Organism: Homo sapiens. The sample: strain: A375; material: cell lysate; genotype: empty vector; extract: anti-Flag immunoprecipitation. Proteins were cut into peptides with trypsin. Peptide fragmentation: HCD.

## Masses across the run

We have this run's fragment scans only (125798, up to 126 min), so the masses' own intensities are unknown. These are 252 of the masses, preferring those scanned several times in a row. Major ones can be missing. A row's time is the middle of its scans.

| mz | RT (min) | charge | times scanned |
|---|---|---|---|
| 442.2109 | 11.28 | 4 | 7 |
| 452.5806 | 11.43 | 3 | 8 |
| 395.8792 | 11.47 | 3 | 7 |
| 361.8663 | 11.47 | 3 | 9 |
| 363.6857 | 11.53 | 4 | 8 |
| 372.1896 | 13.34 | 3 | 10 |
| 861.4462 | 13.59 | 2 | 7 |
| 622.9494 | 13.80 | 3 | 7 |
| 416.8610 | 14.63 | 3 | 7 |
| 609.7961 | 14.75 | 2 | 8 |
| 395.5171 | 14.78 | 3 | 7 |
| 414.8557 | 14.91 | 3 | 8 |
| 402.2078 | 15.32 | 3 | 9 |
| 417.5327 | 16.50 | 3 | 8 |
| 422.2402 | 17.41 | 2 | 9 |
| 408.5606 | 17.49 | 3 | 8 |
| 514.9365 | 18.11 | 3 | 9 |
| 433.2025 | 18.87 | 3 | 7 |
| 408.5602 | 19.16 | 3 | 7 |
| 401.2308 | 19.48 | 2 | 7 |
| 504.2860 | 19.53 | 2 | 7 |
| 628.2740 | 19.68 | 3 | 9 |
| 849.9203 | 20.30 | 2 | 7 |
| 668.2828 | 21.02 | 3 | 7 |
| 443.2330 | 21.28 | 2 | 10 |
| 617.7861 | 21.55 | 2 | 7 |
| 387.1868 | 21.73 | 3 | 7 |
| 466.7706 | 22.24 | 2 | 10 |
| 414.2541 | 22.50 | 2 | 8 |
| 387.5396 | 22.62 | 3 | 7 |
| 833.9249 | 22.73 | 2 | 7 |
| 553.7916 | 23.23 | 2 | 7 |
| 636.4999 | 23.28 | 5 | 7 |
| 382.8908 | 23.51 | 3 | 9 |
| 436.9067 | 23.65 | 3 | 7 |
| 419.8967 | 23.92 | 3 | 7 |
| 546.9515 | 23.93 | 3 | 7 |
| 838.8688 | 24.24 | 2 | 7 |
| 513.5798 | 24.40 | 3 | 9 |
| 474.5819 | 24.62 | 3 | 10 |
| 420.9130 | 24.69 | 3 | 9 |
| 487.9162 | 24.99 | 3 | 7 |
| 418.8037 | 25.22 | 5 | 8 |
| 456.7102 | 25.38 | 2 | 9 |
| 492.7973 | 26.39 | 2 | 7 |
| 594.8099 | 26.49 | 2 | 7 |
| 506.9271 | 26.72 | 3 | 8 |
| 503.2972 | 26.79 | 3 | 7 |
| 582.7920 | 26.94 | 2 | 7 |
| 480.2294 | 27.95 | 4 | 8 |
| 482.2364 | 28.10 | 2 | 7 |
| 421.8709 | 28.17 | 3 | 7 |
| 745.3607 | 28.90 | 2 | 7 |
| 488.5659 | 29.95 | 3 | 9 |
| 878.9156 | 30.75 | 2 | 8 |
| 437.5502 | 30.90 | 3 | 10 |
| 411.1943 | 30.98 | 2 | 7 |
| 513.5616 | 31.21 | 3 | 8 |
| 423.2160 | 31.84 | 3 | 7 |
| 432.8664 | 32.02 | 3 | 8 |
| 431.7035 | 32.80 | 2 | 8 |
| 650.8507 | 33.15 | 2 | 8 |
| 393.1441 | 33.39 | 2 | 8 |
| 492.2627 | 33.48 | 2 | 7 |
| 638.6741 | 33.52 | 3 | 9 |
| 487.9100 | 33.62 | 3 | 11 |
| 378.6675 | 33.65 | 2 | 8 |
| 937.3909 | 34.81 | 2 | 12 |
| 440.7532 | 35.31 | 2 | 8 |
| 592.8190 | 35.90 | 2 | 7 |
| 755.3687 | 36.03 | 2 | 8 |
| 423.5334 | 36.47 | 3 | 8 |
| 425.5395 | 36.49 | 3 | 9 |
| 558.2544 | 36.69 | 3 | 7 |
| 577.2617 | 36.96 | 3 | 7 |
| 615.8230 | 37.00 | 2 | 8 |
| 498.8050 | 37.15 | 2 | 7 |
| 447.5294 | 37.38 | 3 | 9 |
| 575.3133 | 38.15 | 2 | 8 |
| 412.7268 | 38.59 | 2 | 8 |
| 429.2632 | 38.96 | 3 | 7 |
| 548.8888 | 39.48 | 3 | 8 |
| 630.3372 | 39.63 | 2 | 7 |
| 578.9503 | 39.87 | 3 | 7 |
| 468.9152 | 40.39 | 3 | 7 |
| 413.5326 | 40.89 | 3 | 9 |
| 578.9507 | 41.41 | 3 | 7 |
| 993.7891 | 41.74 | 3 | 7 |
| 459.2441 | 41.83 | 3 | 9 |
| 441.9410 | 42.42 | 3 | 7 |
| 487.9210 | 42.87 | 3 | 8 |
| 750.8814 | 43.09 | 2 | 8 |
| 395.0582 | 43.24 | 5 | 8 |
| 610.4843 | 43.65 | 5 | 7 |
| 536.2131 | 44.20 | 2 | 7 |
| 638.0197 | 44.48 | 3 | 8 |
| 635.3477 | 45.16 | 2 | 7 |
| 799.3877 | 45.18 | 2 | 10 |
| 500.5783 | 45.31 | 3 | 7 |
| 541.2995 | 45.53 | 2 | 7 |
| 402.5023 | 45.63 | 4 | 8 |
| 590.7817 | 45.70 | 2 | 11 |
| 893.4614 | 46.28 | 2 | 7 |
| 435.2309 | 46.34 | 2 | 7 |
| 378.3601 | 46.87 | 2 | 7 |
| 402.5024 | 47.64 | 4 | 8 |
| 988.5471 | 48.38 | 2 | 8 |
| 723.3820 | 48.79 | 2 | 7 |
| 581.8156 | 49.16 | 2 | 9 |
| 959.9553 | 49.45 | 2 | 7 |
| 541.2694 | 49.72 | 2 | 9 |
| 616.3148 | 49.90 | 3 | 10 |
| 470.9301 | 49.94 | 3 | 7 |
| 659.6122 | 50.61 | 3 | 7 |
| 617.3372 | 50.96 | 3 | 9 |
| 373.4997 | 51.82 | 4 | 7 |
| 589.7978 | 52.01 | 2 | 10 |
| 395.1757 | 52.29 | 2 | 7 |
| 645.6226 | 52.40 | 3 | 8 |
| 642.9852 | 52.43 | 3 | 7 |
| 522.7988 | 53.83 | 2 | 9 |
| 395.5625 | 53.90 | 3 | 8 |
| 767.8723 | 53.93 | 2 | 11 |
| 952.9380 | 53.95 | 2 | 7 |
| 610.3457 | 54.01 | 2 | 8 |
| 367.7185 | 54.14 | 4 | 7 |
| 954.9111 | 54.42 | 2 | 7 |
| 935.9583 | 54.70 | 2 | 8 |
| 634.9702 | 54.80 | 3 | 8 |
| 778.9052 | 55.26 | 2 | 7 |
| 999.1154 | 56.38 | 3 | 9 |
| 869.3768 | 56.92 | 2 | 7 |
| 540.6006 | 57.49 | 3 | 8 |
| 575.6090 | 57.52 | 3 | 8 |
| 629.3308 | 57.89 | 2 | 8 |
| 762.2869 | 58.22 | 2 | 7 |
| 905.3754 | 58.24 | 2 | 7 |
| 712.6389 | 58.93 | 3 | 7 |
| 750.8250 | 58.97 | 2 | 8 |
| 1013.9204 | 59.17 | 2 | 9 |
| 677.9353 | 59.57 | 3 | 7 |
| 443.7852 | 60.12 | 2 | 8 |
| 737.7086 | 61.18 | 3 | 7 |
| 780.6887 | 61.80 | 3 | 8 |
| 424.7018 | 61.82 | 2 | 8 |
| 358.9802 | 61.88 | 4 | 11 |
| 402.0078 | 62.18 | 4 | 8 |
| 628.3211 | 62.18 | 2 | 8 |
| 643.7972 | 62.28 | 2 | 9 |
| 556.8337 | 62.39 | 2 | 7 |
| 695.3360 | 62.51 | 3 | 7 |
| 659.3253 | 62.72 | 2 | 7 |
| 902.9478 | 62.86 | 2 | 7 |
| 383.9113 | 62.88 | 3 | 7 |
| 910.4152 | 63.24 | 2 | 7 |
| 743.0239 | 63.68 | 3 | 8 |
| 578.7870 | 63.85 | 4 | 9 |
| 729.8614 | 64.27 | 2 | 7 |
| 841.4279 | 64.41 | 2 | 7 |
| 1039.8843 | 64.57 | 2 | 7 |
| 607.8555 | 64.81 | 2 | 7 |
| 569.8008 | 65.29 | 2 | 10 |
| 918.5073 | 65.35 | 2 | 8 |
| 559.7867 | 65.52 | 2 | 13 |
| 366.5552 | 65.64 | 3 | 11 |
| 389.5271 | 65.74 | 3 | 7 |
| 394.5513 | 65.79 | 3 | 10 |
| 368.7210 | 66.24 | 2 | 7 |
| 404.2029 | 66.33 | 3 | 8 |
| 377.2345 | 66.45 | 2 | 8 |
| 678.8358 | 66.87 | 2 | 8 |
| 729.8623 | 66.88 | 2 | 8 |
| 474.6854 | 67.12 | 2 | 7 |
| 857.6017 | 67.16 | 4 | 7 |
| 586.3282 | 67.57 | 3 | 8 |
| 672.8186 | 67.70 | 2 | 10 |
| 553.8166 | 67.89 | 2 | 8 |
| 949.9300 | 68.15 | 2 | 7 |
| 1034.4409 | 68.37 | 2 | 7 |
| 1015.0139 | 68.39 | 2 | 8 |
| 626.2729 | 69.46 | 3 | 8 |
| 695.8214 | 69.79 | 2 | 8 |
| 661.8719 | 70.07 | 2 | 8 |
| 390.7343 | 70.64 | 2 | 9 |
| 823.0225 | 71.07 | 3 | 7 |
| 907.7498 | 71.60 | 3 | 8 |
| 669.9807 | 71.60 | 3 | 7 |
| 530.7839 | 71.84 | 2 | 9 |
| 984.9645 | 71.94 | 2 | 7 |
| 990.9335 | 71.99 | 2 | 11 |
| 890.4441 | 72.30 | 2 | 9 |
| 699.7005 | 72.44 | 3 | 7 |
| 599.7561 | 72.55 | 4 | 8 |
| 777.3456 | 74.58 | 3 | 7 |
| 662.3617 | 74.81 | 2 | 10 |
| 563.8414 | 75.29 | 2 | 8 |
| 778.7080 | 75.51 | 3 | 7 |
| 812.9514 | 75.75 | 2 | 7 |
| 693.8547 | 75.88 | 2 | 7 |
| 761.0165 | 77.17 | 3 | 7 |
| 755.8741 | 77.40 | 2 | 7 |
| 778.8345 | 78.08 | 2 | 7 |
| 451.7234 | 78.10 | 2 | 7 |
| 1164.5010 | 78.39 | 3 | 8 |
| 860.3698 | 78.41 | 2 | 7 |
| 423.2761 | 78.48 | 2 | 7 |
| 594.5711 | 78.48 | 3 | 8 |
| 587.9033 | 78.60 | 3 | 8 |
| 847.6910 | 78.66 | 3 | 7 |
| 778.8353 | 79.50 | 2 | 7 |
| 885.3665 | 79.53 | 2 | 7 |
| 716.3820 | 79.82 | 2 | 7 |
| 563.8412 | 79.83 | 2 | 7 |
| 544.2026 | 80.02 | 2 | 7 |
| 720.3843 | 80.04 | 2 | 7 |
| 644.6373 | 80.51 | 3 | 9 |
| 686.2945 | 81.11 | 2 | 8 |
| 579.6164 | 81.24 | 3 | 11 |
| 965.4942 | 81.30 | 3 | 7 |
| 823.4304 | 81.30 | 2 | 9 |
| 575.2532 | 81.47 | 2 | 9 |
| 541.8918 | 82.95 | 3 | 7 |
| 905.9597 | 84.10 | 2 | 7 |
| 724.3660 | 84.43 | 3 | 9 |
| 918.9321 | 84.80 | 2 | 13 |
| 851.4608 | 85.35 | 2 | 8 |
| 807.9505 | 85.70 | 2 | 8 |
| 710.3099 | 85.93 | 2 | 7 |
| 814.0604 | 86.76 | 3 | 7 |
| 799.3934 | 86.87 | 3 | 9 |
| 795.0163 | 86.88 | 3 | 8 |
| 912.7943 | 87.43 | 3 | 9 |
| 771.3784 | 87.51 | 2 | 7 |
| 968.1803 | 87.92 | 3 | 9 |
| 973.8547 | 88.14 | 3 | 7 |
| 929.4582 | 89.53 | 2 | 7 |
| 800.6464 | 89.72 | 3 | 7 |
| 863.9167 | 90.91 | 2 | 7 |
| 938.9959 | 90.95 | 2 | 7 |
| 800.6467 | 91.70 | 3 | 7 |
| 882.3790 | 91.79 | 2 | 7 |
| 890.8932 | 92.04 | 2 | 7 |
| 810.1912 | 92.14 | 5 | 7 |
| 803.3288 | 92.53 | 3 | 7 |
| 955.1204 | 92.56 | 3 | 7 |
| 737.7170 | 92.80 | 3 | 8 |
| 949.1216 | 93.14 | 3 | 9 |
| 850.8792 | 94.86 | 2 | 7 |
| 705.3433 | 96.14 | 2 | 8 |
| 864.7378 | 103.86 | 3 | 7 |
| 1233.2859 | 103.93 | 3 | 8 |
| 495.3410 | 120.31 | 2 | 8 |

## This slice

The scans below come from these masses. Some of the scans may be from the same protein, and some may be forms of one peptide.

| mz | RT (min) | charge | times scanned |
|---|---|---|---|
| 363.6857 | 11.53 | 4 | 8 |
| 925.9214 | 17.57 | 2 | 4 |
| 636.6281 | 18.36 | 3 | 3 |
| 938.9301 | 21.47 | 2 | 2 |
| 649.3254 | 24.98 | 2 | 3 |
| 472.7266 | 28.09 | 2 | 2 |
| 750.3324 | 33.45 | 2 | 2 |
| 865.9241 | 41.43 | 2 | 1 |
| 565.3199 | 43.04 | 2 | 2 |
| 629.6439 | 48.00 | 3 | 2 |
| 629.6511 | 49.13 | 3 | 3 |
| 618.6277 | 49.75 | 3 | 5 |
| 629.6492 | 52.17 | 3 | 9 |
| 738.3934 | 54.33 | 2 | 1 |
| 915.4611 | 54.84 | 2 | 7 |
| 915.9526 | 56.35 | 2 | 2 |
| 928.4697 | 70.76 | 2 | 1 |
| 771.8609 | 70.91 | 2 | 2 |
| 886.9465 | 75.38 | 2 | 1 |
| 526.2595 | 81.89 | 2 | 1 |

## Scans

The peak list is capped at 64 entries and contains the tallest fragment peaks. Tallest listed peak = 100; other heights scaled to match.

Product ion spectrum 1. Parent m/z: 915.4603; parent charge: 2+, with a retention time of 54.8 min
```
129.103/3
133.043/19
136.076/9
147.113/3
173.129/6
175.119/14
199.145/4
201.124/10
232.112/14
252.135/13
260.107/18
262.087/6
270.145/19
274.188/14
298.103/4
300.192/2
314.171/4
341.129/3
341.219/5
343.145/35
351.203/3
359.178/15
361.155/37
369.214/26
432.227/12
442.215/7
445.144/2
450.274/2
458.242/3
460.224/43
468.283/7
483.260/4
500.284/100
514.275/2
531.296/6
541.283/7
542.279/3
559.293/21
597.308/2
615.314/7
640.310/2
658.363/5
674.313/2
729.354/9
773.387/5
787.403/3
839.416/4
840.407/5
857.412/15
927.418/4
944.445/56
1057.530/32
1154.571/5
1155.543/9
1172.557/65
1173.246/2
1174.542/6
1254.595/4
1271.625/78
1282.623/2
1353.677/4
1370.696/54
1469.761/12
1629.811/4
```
Interpretation: VTC[+57.0215]VVVDISQNDPEVR
Estimated confidence: almost certain
Next best: nothing close
Labelled peaks: 133.043 immonium C(cam) | 173.129 a2 | 175.119 y1 | 199.145 int(VV) | 201.124 b2 | 232.112 int(C[+57.0215]V-28) | 260.107 int(C[+57.0215]V) | 262.087 int(TC[+57.0215]) | 274.188 y2 | 314.171 int(VVD) | 343.145 b3-18 | 359.178 int(C[+57.0215]VV) | 361.155 b3 | 432.227 a4 | 442.215 b4-18 | 458.242 int(C[+57.0215]VVV) | 460.224 b4 | 483.260 y4-17 | 500.284 y4 | 531.296 a5 | 541.283 b5-18 | 559.293 b5 | 615.314 y5 | 658.363 b6 | 729.354 y6 | 773.387 b7 | 857.412 y7 | 927.418 y8-17 | 944.445 y8 | 1057.530 y9 | 1172.557 y10 | 1254.595 y11-17 | 1271.625 y11 | 1353.677 y12-17 | 1370.696 y12 | 1469.761 y13

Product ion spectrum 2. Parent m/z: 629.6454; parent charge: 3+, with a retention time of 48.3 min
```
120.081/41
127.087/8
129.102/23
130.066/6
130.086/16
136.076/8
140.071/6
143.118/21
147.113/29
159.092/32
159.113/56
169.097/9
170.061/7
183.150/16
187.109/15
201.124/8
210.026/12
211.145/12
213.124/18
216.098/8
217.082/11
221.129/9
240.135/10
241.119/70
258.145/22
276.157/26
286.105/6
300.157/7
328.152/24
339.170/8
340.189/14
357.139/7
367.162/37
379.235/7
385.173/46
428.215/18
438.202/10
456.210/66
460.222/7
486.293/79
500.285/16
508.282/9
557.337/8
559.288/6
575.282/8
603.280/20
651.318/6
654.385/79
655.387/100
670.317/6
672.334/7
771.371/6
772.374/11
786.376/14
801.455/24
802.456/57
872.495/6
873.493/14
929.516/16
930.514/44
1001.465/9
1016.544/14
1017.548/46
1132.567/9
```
Interpretation: VTC[+57.0215]VVVDISQND[+57.0215]PEVR
Estimated confidence: about even
Next best: nothing close
Labelled peaks: 201.124 b2 | 328.152 y5-17^2+ | 385.173 y6-17^2+ | 460.222 b4 | 500.285 y4 | 559.288 b5 | 672.334 y5 | 786.376 y6 | 1001.465 y8

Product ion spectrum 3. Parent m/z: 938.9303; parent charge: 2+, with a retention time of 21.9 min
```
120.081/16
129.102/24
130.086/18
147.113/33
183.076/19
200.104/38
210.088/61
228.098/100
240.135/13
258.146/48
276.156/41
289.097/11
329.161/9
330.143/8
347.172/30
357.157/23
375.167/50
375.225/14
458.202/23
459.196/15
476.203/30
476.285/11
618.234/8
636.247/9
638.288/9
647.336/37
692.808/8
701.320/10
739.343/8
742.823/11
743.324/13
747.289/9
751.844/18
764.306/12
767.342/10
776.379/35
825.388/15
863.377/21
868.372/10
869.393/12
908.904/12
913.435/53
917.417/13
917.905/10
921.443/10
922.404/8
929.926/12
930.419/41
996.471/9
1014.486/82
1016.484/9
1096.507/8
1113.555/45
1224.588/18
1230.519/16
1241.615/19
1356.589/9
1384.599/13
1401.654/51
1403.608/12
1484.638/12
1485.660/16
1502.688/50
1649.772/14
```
Interpretation: [+26.0157]-NSFTC[+57.0215]QVTHEGNTVEK
Estimated confidence: highly likely
Next best: nothing close
Labelled peaks: 120.081 immonium F | 129.102 y1-18 | 130.086 y1-17 | 147.113 y1 | 200.104 a2 | 210.088 b2-18 | 228.098 b2 | 258.146 y2-18 | 276.156 y2 | 289.097 int(C[+57.0215]Q) | 347.172 a3 | 357.157 b3-18 | 375.167 b3 | 375.225 y3 | 458.202 b4-18 | 618.234 b5-18 | 636.247 b5 | 647.336 y6 | 692.808 y12-17^2+ | 701.320 y12^2+ | 742.823 b13-18^2+ | 743.324 b13-18^2+ M+1 | 751.844 y13^2+ | 764.306 b6 | 776.379 y7 | 825.388 y14^2+ | 863.377 b7 | 913.435 y8 | 929.926 precursor-18^2+ | 930.419 precursor-17^2+ | 996.471 y9-18 | 1014.486 y9 | 1113.555 y10 | 1224.588 y11-17 | 1230.519 b10 | 1241.615 y11 | 1401.654 y12 | 1484.638 b13-18 | 1485.660 y13-17 | 1502.688 y13 | 1649.772 y14

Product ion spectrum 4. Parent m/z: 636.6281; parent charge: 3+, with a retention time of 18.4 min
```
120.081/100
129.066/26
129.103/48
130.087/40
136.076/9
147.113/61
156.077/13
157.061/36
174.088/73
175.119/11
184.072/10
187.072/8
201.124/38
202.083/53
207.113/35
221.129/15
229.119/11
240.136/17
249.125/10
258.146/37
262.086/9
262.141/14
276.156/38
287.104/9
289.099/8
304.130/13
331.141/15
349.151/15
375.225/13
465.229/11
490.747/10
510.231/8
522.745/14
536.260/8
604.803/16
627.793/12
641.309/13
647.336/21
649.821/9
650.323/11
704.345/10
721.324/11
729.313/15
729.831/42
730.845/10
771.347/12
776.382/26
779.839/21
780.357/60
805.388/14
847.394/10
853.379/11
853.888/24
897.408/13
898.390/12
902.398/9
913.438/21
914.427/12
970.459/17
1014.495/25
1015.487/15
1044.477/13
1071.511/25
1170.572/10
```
Compared with scan 3, the neutral mass is about 31.02 Da heavier. Shared peaks include scan 3's y1, y2, y3, y6 and y7.
Interpretation: NSFTC[+57.0215]QVTH[+57.0215]EGNTVEK
Estimated confidence: more likely than not
Next best: nothing close
Labelled peaks: 120.081 immonium F | 129.103 y1-18 | 130.087 y1-17 | 147.113 y1 | 174.088 a2 | 184.072 b2-18 | 187.072 int(EG) | 201.124 int(VT) | 202.083 b2 | 221.129 int(FT-28) | 229.119 int(VE) | 249.125 int(FT) | 258.146 y2-18 | 262.086 int(TC[+57.0215]) | 276.156 y2 | 289.099 int(C[+57.0215]Q) | 331.141 b3-18 | 349.151 b3 | 375.225 y3 | 536.260 y9^2+ | 641.309 y11-17^2+ | 647.336 y6 | 649.821 y11^2+ | 650.323 y11^2+ M+1 | 721.324 y12-17^2+ | 729.831 y12^2+ | 771.347 y13-18^2+ | 776.382 y7 | 780.357 y13^2+ | 853.888 y14^2+ | 897.408 y15^2+ | 970.459 y8 | 1071.511 y9 | 1170.572 y10

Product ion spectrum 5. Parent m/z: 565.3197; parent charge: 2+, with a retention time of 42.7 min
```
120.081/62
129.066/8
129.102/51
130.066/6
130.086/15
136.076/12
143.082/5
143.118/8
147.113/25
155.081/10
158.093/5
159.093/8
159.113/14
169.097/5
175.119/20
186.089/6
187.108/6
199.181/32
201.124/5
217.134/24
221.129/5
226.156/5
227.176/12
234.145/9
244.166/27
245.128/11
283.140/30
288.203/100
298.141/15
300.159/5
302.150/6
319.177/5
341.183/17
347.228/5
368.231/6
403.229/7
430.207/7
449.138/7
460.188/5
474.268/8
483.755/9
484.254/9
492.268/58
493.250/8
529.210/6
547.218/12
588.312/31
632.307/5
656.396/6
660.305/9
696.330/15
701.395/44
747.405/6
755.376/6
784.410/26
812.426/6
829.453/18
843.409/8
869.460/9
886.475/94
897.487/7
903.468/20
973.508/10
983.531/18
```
Interpretation: ILSC[+57.0215]GELIPK
Estimated confidence: almost certain
Next best: nothing close
Labelled peaks: 129.102 y1-18 | 130.086 y1-17 | 147.113 y1 | 199.181 a2 | 226.156 y2-18 | 227.176 b2 | 244.166 y2 | 300.159 int(GEL) | 460.188 int(C[+57.0215]GEL) | 632.307 a6 | 656.396 y6 | 660.305 b6 | 755.376 b7-18 | 886.475 b8 | 903.468 y8 | 983.531 b9
Apparently also in the isolation window: FPGQLNADLR, 2+, precursor 565.80. Ions: 175.119 y1 | 245.128 b2 | 288.203 y2 | 302.150 b3 | 403.229 y3 | 430.207 b4 | 474.268 y4 | 588.312 y5 | 701.395 y6 | 829.453 y7 | 843.409 b8

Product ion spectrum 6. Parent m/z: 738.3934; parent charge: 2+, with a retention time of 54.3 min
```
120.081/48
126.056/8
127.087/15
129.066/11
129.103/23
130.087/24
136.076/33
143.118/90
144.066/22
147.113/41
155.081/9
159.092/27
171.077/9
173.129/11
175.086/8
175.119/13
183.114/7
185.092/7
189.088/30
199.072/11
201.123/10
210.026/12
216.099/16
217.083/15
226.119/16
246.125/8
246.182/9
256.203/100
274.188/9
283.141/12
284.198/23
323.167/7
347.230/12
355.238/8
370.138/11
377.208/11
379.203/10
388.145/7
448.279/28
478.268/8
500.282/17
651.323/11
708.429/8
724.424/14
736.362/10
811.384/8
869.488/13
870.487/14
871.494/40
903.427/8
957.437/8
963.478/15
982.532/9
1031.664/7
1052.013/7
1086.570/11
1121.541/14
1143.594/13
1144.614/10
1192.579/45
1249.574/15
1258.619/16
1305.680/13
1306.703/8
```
Interpretation: [+57.0215]-LLASANLEEVTMK
Estimated confidence: more likely than not
Next best: nothing close
Labelled peaks: 129.103 y1-18 | 130.087 y1-17 | 143.118 a1 | 147.113 y1 | 256.203 a2 | 284.198 b2 | 355.238 b3 | 379.203 y3 | 478.268 y4 | 736.362 y6 | 869.488 b8 | 870.487 b8 M+1 | 963.478 y8 | 1121.541 y10 | 1192.579 y11 | 1305.680 y12

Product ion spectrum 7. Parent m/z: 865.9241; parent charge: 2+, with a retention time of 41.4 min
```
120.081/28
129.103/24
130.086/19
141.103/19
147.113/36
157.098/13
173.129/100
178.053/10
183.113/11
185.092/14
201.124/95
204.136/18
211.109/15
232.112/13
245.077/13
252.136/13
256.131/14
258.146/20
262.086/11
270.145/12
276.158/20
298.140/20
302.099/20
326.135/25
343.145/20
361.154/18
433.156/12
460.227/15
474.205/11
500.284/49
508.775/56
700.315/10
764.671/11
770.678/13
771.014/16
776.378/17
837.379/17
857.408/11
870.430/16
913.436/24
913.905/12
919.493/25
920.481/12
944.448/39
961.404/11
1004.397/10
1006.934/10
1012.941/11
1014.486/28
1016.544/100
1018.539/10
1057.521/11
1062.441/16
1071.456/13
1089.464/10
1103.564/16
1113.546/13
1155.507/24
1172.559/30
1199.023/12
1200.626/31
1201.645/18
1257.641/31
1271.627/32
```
Relative to scan 1, this peptide measures about 99.07 Da lighter. Recurring here: scan 1's y4, y7, y8, y9, y10 and y11. Shifted by that mass: scan 1's b3 to 262.086 (b2 here), b4 to 361.154 (b3 here), b5 to 460.227 (b4 here).
Interpretation: TC[+57.0215]VVVDISQNDPEVR
Estimated confidence: almost certain
Next best: nothing close
Labelled peaks: 262.086 b2 | 343.145 b3-18 | 361.154 b3 | 460.227 b4 | 500.284 y4 | 857.408 y7 | 944.448 y8 | 1057.521 y9 | 1172.559 y10 | 1271.627 y11

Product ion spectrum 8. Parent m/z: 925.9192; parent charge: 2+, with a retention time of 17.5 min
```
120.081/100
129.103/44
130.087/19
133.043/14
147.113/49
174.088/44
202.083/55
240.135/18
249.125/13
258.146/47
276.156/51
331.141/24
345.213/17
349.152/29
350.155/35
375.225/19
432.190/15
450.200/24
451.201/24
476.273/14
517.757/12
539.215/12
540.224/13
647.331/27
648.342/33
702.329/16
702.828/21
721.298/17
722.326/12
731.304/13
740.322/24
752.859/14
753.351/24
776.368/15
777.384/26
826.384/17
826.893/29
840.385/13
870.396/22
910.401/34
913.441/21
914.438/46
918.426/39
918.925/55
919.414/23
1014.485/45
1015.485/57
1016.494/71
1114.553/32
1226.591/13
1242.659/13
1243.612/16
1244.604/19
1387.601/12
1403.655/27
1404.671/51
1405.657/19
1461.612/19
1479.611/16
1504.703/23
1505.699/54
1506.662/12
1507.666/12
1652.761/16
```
Against scan 3, this peptide measures about 26.02 Da lighter. Recurring here: that scan's y1, y2, y3, y8 and y9. Moved by the same mass: that scan's b3 to 349.152.
Interpretation: NSFTC[+57.0215]QVTHEGNTVEK
Estimated confidence: almost certain
Next best: nothing close
Labelled peaks: 120.081 immonium F | 129.103 y1-18 | 130.087 y1-17 | 133.043 immonium C(cam) | 147.113 y1 | 174.088 a2 | 202.083 b2 | 258.146 y2-18 | 276.156 y2 | 331.141 b3-18 | 349.152 b3 | 375.225 y3 | 432.190 b4-18 | 450.200 b4 | 476.273 y4 | 913.441 y8 | 1014.485 y9 | 1015.485 y9 M+1 | 1016.494 y9 M+2

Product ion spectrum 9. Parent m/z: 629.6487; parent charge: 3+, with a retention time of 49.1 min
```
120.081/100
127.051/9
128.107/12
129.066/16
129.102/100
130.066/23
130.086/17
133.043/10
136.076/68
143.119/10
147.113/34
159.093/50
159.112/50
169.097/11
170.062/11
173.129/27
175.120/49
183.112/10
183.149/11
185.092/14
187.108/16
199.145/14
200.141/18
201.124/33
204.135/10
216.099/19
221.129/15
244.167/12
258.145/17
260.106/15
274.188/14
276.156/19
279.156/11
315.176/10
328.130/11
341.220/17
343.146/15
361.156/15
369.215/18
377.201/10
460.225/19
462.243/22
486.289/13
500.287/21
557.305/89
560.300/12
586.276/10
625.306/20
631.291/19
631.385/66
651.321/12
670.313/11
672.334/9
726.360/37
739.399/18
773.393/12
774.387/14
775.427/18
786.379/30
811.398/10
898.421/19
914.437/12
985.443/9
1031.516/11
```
Relative to scan 1, the neutral mass is about 57.02 Da heavier. Shared peaks include that scan's b2, b3, b4, b7, y1 and y2. Shifted by that mass: scan 1's y4 to 557.305, y5 to 672.334, y6 to 786.379, y7 to 914.437.
Interpretation: VTC[+57.0215]VVVDISQNDPE[+57.0215]VR
Estimated confidence: more likely than not
Next best: nothing close
Labelled peaks: 133.043 immonium C(cam) | 173.129 a2 | 175.120 y1 | 183.112 b2-18 | 201.124 b2 | 274.188 y2 | 279.156 y4^2+ | 343.146 b3-18 | 361.156 b3 | 460.225 b4 | 557.305 y4 | 672.334 y5 | 773.393 b7 | 786.379 y6 | 914.437 y7

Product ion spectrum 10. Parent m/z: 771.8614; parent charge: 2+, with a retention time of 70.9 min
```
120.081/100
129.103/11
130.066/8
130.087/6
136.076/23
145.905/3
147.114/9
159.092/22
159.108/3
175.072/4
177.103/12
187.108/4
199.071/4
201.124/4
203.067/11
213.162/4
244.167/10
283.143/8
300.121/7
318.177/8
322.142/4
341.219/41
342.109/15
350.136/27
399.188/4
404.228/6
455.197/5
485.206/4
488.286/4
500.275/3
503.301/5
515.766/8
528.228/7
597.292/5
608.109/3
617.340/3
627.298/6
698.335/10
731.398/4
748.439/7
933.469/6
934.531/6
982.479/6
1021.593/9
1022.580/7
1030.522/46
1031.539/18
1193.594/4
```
Interpretation: SDFYPSDVEVAWK
Estimated confidence: almost certain
Next best: nothing close
Labelled peaks: 120.081 immonium F | 129.103 y1-18 | 130.087 y1-17 | 136.076 immonium Y | 147.114 y1 | 159.092 immonium W | 175.072 a2 | 203.067 b2 | 300.121 int(PSD) | 322.142 a3 | 350.136 b3 | 399.188 int(PSDV) | 404.228 y3 | 503.301 y4 | 515.766 y9^2+ | 528.228 int(PSDVE) | 597.292 y10^2+ | 627.298 int(PSDVEV) | 933.469 y8 | 1030.522 y9 | 1193.594 y10

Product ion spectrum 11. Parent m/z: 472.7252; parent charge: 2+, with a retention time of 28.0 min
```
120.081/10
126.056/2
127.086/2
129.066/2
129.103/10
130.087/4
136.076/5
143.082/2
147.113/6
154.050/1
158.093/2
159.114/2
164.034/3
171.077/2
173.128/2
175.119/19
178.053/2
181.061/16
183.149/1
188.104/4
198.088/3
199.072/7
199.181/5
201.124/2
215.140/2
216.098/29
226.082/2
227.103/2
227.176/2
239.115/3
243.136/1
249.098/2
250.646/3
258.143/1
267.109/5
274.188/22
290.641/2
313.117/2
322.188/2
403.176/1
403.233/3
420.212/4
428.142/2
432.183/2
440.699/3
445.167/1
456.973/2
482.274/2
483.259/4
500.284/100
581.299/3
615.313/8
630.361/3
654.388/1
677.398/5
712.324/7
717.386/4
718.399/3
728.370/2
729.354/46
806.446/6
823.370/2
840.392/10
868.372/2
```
Relative to scan 1, this peptide measures about 885.47 Da lighter. The peaks in common include that scan's y1, y2, y4, y5 and y6.
Interpretation: SQNDPEVR
Estimated confidence: almost certain
Next best: nothing close
Labelled peaks: 158.093 y1-17 | 175.119 y1 | 188.104 a2 | 198.088 b2-18 | 199.072 b2-17 | 216.098 b2 | 227.103 int(PE) | 250.646 y4^2+ | 274.188 y2 | 313.117 b3-17 | 403.233 y3 | 428.142 b4-17 | 445.167 b4 | 482.274 y4-18 | 483.259 y4-17 | 500.284 y4 | 615.313 y5 | 712.324 y6-17 | 729.354 y6 | 840.392 y7-17

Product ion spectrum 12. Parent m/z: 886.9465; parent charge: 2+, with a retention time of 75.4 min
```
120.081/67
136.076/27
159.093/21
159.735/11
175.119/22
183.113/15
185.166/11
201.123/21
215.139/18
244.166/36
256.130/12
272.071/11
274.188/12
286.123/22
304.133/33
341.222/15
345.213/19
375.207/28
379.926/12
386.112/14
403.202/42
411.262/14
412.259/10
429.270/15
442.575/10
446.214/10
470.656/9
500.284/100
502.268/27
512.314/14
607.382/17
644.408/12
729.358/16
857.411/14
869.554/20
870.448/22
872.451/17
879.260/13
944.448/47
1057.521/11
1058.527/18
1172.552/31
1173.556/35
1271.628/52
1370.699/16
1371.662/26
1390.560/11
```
Against scan 1, the neutral mass is about 57.03 Da lighter. The peaks in common include scan 1's y4, y6, y7, y8, y9, y10, y11 and y12. Shifted by that mass: that scan's b3 to 304.133, b4 to 403.202, b5 to 502.268.
Interpretation: VTCVVVDISQNDPEVR
Estimated confidence: almost certain
Next best: nothing close
Labelled peaks: 175.119 y1 | 183.113 b2-18 | 201.123 b2 | 274.188 y2 | 286.123 b3-18 | 304.133 b3 | 375.207 a4 | 403.202 b4 | 500.284 y4 | 502.268 b5 | 729.358 y6 | 857.411 y7 | 944.448 y8 | 1057.521 y9 | 1172.552 y10 | 1173.556 y10 M+1 | 1271.628 y11 | 1370.699 y12

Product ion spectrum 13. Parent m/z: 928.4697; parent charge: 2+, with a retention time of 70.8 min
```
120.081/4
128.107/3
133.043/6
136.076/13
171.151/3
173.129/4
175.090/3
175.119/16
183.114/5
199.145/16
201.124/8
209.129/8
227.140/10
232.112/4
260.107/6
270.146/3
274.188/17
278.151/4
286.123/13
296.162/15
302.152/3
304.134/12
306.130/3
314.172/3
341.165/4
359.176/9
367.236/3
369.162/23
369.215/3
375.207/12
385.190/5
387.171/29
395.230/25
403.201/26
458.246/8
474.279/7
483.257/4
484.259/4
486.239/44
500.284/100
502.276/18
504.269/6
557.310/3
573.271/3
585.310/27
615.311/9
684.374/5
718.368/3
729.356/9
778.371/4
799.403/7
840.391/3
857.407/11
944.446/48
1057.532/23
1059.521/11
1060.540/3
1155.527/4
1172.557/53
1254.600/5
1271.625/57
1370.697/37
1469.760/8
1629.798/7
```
Compared with scan 1, this peptide measures about 26.02 Da heavier. The peaks in common include scan 1's y6, y7, y8, y9, y10, y11, y12 and y13. Moved by the same mass: that scan's b2 to 227.140, b3 to 387.171, b4 to 486.239, b5 to 585.310, b6 to 684.374.
Interpretation: [+26.0157]-VTC[+57.0215]VVVDISQNDPEVR
Estimated confidence: highly likely
Next best: nothing close
Labelled peaks: 133.043 immonium C(cam) | 173.129 int(IS-28) | 175.119 y1 | 183.114 int(IS-18) | 199.145 a2 | 201.124 int(IS) | 209.129 b2-18 | 227.140 b2 | 232.112 int(C[+57.0215]V-28) | 260.107 int(C[+57.0215]V) | 274.188 y2 | 314.172 int(VVD) | 359.176 a3 | 369.162 b3-18 | 387.171 b3 | 458.246 a4 | 483.257 y4-17 | 486.239 b4 | 500.284 y4 | 557.310 a5 | 585.310 b5 | 615.311 y5 | 684.374 b6 | 729.356 y6 | 799.403 b7 | 840.391 y7-17 | 857.407 y7 | 944.446 y8 | 1057.532 y9 | 1155.527 y10-17 | 1172.557 y10 | 1254.600 y11-17 | 1271.625 y11 | 1370.697 y12 | 1469.760 y13 | 1629.798 y14

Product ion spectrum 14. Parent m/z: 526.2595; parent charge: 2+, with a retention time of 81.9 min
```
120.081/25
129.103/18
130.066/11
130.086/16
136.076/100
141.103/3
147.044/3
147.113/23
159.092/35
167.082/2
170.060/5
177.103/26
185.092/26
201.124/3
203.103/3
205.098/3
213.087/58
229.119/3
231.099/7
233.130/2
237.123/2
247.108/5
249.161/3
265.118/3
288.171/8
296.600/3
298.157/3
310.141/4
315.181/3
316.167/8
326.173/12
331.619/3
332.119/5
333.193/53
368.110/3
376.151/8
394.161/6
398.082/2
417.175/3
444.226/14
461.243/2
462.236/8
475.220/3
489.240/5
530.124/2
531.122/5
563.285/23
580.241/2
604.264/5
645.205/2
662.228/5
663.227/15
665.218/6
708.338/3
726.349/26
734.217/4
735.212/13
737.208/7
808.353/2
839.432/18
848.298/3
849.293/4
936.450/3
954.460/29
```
Interpretation: PDIYTEWK
Estimated confidence: almost certain
Next best: nothing close
Labelled peaks: 129.103 y1-18 | 130.086 y1-17 | 136.076 immonium Y | 147.113 y1 | 159.092 immonium W | 185.092 a2 | 201.124 int(DI-28) | 203.103 int(TE-28) | 213.087 b2 | 229.119 int(DI) | 231.099 int(TE) | 237.123 int(YT-28) | 247.108 int(YT-18) | 265.118 int(YT) | 315.181 y2-18 | 316.167 y2-17 | 326.173 b3 | 333.193 y2 | 376.151 int(YTE-18) | 394.161 int(YTE) | 417.175 int(TEW) | 444.226 y3-18 | 461.243 a4 | 462.236 y3 | 489.240 b4 | 563.285 y4 | 580.241 int(YTEW) | 708.338 y5-18 | 726.349 y5 | 839.432 y6 | 936.450 y7-18 | 954.460 y7

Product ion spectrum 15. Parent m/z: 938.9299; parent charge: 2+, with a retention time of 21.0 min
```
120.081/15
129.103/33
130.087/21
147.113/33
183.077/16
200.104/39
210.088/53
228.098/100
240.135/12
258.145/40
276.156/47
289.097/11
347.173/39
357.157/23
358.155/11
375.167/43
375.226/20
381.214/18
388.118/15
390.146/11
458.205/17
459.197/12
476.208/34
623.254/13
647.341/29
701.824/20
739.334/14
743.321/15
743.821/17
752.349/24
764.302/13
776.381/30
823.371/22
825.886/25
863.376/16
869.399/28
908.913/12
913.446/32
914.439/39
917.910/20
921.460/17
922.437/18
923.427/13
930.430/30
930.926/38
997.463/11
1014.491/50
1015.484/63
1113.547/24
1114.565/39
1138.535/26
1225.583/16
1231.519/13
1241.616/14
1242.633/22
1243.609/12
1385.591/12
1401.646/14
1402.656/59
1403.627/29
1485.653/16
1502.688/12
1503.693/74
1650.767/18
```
The same precursor as scan 3. Recurring here: that scan's y6, y7, y8, y9, y10, y11, y12 and y13.
Interpretation: [+26.0157]-NSFTC[+57.0215]QVTHEGNTVEK
Estimated confidence: highly likely
Next best: nothing close
Labelled peaks: 120.081 immonium F | 129.103 y1-18 | 130.087 y1-17 | 147.113 y1 | 200.104 a2 | 210.088 b2-18 | 228.098 b2 | 258.145 y2-18 | 276.156 y2 | 289.097 int(C[+57.0215]Q) | 347.173 a3 | 357.157 b3-18 | 375.167 b3 | 375.226 y3 | 390.146 int(TC[+57.0215]Q) | 458.205 b4-18 | 476.208 b4 | 647.341 y6 | 764.302 b6 | 776.381 y7 | 863.376 b7 | 913.446 y8 | 930.430 precursor-17^2+ | 930.926 precursor-17^2+ M+1 | 997.463 y9-17 | 1014.491 y9 | 1113.547 y10 | 1241.616 y11 | 1401.646 y12 | 1485.653 y13-17 | 1502.688 y13

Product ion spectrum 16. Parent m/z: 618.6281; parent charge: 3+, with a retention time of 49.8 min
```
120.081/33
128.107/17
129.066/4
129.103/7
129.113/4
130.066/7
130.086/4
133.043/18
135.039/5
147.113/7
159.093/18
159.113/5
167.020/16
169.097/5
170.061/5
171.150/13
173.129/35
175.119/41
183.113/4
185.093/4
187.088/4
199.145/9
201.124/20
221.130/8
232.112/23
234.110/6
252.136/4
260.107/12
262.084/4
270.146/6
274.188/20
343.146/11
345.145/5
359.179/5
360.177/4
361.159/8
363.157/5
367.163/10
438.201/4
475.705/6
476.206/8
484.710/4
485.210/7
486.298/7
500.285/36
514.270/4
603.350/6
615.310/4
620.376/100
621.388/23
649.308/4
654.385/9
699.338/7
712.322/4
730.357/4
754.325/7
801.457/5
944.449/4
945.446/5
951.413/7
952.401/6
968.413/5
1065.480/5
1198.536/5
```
Interpretation: VTC[+57.0215]VVVDISQNDPEVR and an aluminium ion in place of three protons (+23.958 Da), position not fixed by the fragments
Estimated confidence: about even
Next best: nothing close
Labelled peaks: 129.113 immonium R | 133.043 immonium C(cam) | 173.129 a2 | 175.119 y1 | 183.113 b2-18 | 201.124 b2 | 274.188 y2 | 343.146 b3-18 | 359.179 int(C[+57.0215]VV) | 361.159 b3 | 475.705 y8-18^2+ | 484.710 y8^2+ | 500.285 y4 | 968.413 y8

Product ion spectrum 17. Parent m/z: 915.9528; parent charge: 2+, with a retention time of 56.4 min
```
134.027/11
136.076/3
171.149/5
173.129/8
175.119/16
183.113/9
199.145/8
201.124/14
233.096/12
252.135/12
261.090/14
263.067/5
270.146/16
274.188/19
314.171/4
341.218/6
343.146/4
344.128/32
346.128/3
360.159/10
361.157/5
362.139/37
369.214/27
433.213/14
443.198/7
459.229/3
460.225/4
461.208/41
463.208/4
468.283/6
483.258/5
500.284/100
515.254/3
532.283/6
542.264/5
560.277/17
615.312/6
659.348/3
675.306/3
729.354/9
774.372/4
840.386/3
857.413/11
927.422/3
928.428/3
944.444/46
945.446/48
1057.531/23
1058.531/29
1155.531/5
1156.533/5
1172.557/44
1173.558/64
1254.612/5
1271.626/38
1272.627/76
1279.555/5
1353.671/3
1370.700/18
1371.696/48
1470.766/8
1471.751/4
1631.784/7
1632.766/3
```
Interpretation: unknown

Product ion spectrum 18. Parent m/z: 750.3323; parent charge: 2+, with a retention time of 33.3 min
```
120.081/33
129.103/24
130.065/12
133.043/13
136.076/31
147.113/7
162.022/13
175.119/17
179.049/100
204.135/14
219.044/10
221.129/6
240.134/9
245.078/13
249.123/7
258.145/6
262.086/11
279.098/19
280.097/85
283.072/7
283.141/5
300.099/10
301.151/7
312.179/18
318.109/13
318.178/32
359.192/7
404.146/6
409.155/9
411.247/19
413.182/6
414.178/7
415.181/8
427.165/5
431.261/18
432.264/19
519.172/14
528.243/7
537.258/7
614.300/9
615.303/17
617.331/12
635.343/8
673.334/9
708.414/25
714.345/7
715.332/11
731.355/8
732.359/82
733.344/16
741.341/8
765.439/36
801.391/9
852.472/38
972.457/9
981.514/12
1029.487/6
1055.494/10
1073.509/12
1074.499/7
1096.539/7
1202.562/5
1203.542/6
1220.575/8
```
Interpretation: KETWQQGNTFTC[+57.0215]
Estimated confidence: almost certain
Next best: nothing close
Labelled peaks: 120.081 immonium F | 133.043 immonium C(cam) | 179.049 y1 | 240.134 b2-18 | 258.145 b2 | 262.086 y2-18 | 280.097 y2 | 359.192 b3 | 409.155 y3-18 | 427.165 y3 | 528.243 b4-17 | 537.258 b9^2+ | 673.334 b5 | 801.391 b6 | 972.457 b8 | 1055.494 b9-18 | 1073.509 b9 | 1202.562 b10-18 | 1203.542 b10-17 | 1220.575 b10

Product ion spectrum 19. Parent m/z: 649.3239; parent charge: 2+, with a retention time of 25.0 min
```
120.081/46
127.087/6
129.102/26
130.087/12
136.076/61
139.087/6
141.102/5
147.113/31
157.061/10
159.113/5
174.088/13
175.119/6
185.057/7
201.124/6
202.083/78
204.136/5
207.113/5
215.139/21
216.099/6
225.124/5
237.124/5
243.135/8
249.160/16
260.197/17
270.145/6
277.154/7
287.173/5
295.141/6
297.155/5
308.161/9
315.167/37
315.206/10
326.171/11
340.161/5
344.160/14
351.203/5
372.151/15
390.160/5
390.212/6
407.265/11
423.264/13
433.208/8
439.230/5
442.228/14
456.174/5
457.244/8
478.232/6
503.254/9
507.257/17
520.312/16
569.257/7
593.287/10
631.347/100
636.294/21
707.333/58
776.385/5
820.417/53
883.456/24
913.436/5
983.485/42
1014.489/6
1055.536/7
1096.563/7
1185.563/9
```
Interpretation: SNLYIAESTSGR
Estimated confidence: almost certain
Next best: nothing close
Labelled peaks: 136.076 immonium Y | 174.088 a2 | 175.119 y1 | 185.057 b2-17 | 202.083 b2 | 249.160 int(LY-28) | 277.154 int(LY) | 287.173 a3 | 297.155 b3-18 | 315.167 b3 | 478.232 b4 | 507.257 y5 | 636.294 y6 | 707.333 y7 | 820.417 y8 | 983.485 y9 | 1096.563 y10

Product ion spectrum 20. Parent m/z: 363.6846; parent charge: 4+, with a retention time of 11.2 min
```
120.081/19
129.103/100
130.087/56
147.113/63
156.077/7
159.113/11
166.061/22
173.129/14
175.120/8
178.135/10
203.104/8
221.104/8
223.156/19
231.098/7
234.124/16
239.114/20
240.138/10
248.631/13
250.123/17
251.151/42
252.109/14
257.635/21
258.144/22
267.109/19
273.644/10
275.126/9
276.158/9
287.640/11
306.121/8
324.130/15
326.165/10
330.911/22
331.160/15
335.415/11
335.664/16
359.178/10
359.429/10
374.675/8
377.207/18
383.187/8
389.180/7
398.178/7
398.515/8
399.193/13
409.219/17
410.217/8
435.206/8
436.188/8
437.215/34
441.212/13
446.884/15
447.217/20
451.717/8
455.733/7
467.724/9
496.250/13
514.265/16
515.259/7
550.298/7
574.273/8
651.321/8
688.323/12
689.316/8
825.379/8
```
Interpretation: LHEGLHNHHTEK
Estimated confidence: almost certain
Next best: nothing close
Labelled peaks: 129.103 y1-18 | 130.087 y1-17 | 147.113 y1 | 203.104 int(TE-28) | 221.104 int(HT-18) | 223.156 a2 | 231.098 int(TE) | 239.114 int(HT) | 248.631 y4-18^2+ | 251.151 b2 | 252.109 int(HN) | 257.635 y4^2+ | 258.144 y2-18 | 267.109 int(HE) | 275.126 int(HH) | 276.158 y2 | 306.121 int(HEG-18) | 324.130 int(HEG) | 326.165 y5^2+ | 335.415 y11^4+ | 335.664 y11^4+ M+1 | 359.178 b9^3+ | 359.429 precursor-17^4+ | 374.675 y6-17^2+ | 377.207 y3 | 383.187 y6^2+ | 409.219 a4 | 437.215 b4 | 446.884 y11^3+ | 447.217 y11^3+ M+1 | 451.717 y7^2+ | 496.250 y4-18 | 514.265 y4 | 550.298 b5 | 651.321 y5

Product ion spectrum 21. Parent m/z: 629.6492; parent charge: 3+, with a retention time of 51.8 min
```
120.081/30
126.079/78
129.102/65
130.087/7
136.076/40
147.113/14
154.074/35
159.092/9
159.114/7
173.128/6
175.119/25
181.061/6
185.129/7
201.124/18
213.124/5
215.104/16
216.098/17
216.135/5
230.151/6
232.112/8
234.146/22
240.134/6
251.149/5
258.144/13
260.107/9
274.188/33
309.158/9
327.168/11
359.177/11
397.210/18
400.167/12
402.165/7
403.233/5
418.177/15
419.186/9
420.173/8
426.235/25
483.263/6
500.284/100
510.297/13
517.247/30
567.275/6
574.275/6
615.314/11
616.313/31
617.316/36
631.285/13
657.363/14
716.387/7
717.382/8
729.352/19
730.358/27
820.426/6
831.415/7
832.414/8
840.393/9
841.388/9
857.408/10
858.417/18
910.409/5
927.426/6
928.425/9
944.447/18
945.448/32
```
Relative to scan 1, the neutral mass is about 57.02 Da heavier. The peaks in common include scan 1's y1, y2, y4, y5, y6, y7 and y8. Shifted by that mass: scan 1's b2 to 258.144, b3 to 418.177, b4 to 517.247, b5 to 616.313.
Interpretation: [+57.0215]-VTC[+57.0215]VVVDISQNDPEVR
Estimated confidence: more likely than not
Next best: nothing close
Labelled peaks: 129.102 a1 | 175.119 y1 | 230.151 a2 | 240.134 b2-18 | 258.144 b2 | 274.188 y2 | 359.177 int(C[+57.0215]VV) | 400.167 b3-18 | 403.233 y3 | 418.177 b3 | 483.263 y4-17 | 500.284 y4 | 517.247 b4 | 615.314 y5 | 616.313 b5 | 729.352 y6 | 840.393 y7-17 | 841.388 y7-17 M+1 | 857.408 y7 | 927.426 y8-17 | 944.447 y8

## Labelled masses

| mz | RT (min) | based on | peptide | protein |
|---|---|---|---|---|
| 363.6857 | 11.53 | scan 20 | LHEGLHNHHTEK | - |
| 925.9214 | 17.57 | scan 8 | NSFTC[+57.0215]QVTHEGNTVEK | - |
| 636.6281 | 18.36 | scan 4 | NSFTC[+57.0215]QVTH[+57.0215]EGNTVEK (uncertain) | - |
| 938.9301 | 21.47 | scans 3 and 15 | [+26.0157]-NSFTC[+57.0215]QVTHEGNTVEK | - |
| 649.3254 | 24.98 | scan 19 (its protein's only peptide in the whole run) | SNLYIAESTSGR | MRPL22 (rests on one peptide) |
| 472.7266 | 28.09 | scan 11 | SQNDPEVR | - |
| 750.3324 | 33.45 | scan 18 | KETWQQGNTFTC[+57.0215] | - |
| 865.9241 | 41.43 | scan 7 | TC[+57.0215]VVVDISQNDPEVR | - |
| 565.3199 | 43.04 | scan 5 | ILSC[+57.0215]GELIPK | PPIG |
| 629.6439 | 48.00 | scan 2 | VTC[+57.0215]VVVDISQND[+57.0215]PEVR (only a guess) | - |
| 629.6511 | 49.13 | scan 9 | VTC[+57.0215]VVVDISQNDPE[+57.0215]VR (uncertain) | - |
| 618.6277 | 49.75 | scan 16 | VTC[+57.0215]VVVDISQNDPEVR with an aluminium ion in place of three protons (+23.958 Da); the site is not settled (only a guess) | - |
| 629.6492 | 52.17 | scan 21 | [+57.0215]-VTC[+57.0215]VVVDISQNDPEVR (uncertain) | - |
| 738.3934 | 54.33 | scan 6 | [+57.0215]-LLASANLEEVTMK (uncertain) | DEK, if the peptide is right |
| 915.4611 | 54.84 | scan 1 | VTC[+57.0215]VVVDISQNDPEVR | - |
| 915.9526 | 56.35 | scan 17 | not assigned | - |
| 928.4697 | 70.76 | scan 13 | [+26.0157]-VTC[+57.0215]VVVDISQNDPEVR | - |
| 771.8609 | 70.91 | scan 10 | SDFYPSDVEVAWK | - |
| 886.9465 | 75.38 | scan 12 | VTCVVVDISQNDPEVR | - |
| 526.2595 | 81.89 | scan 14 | PDIYTEWK | - |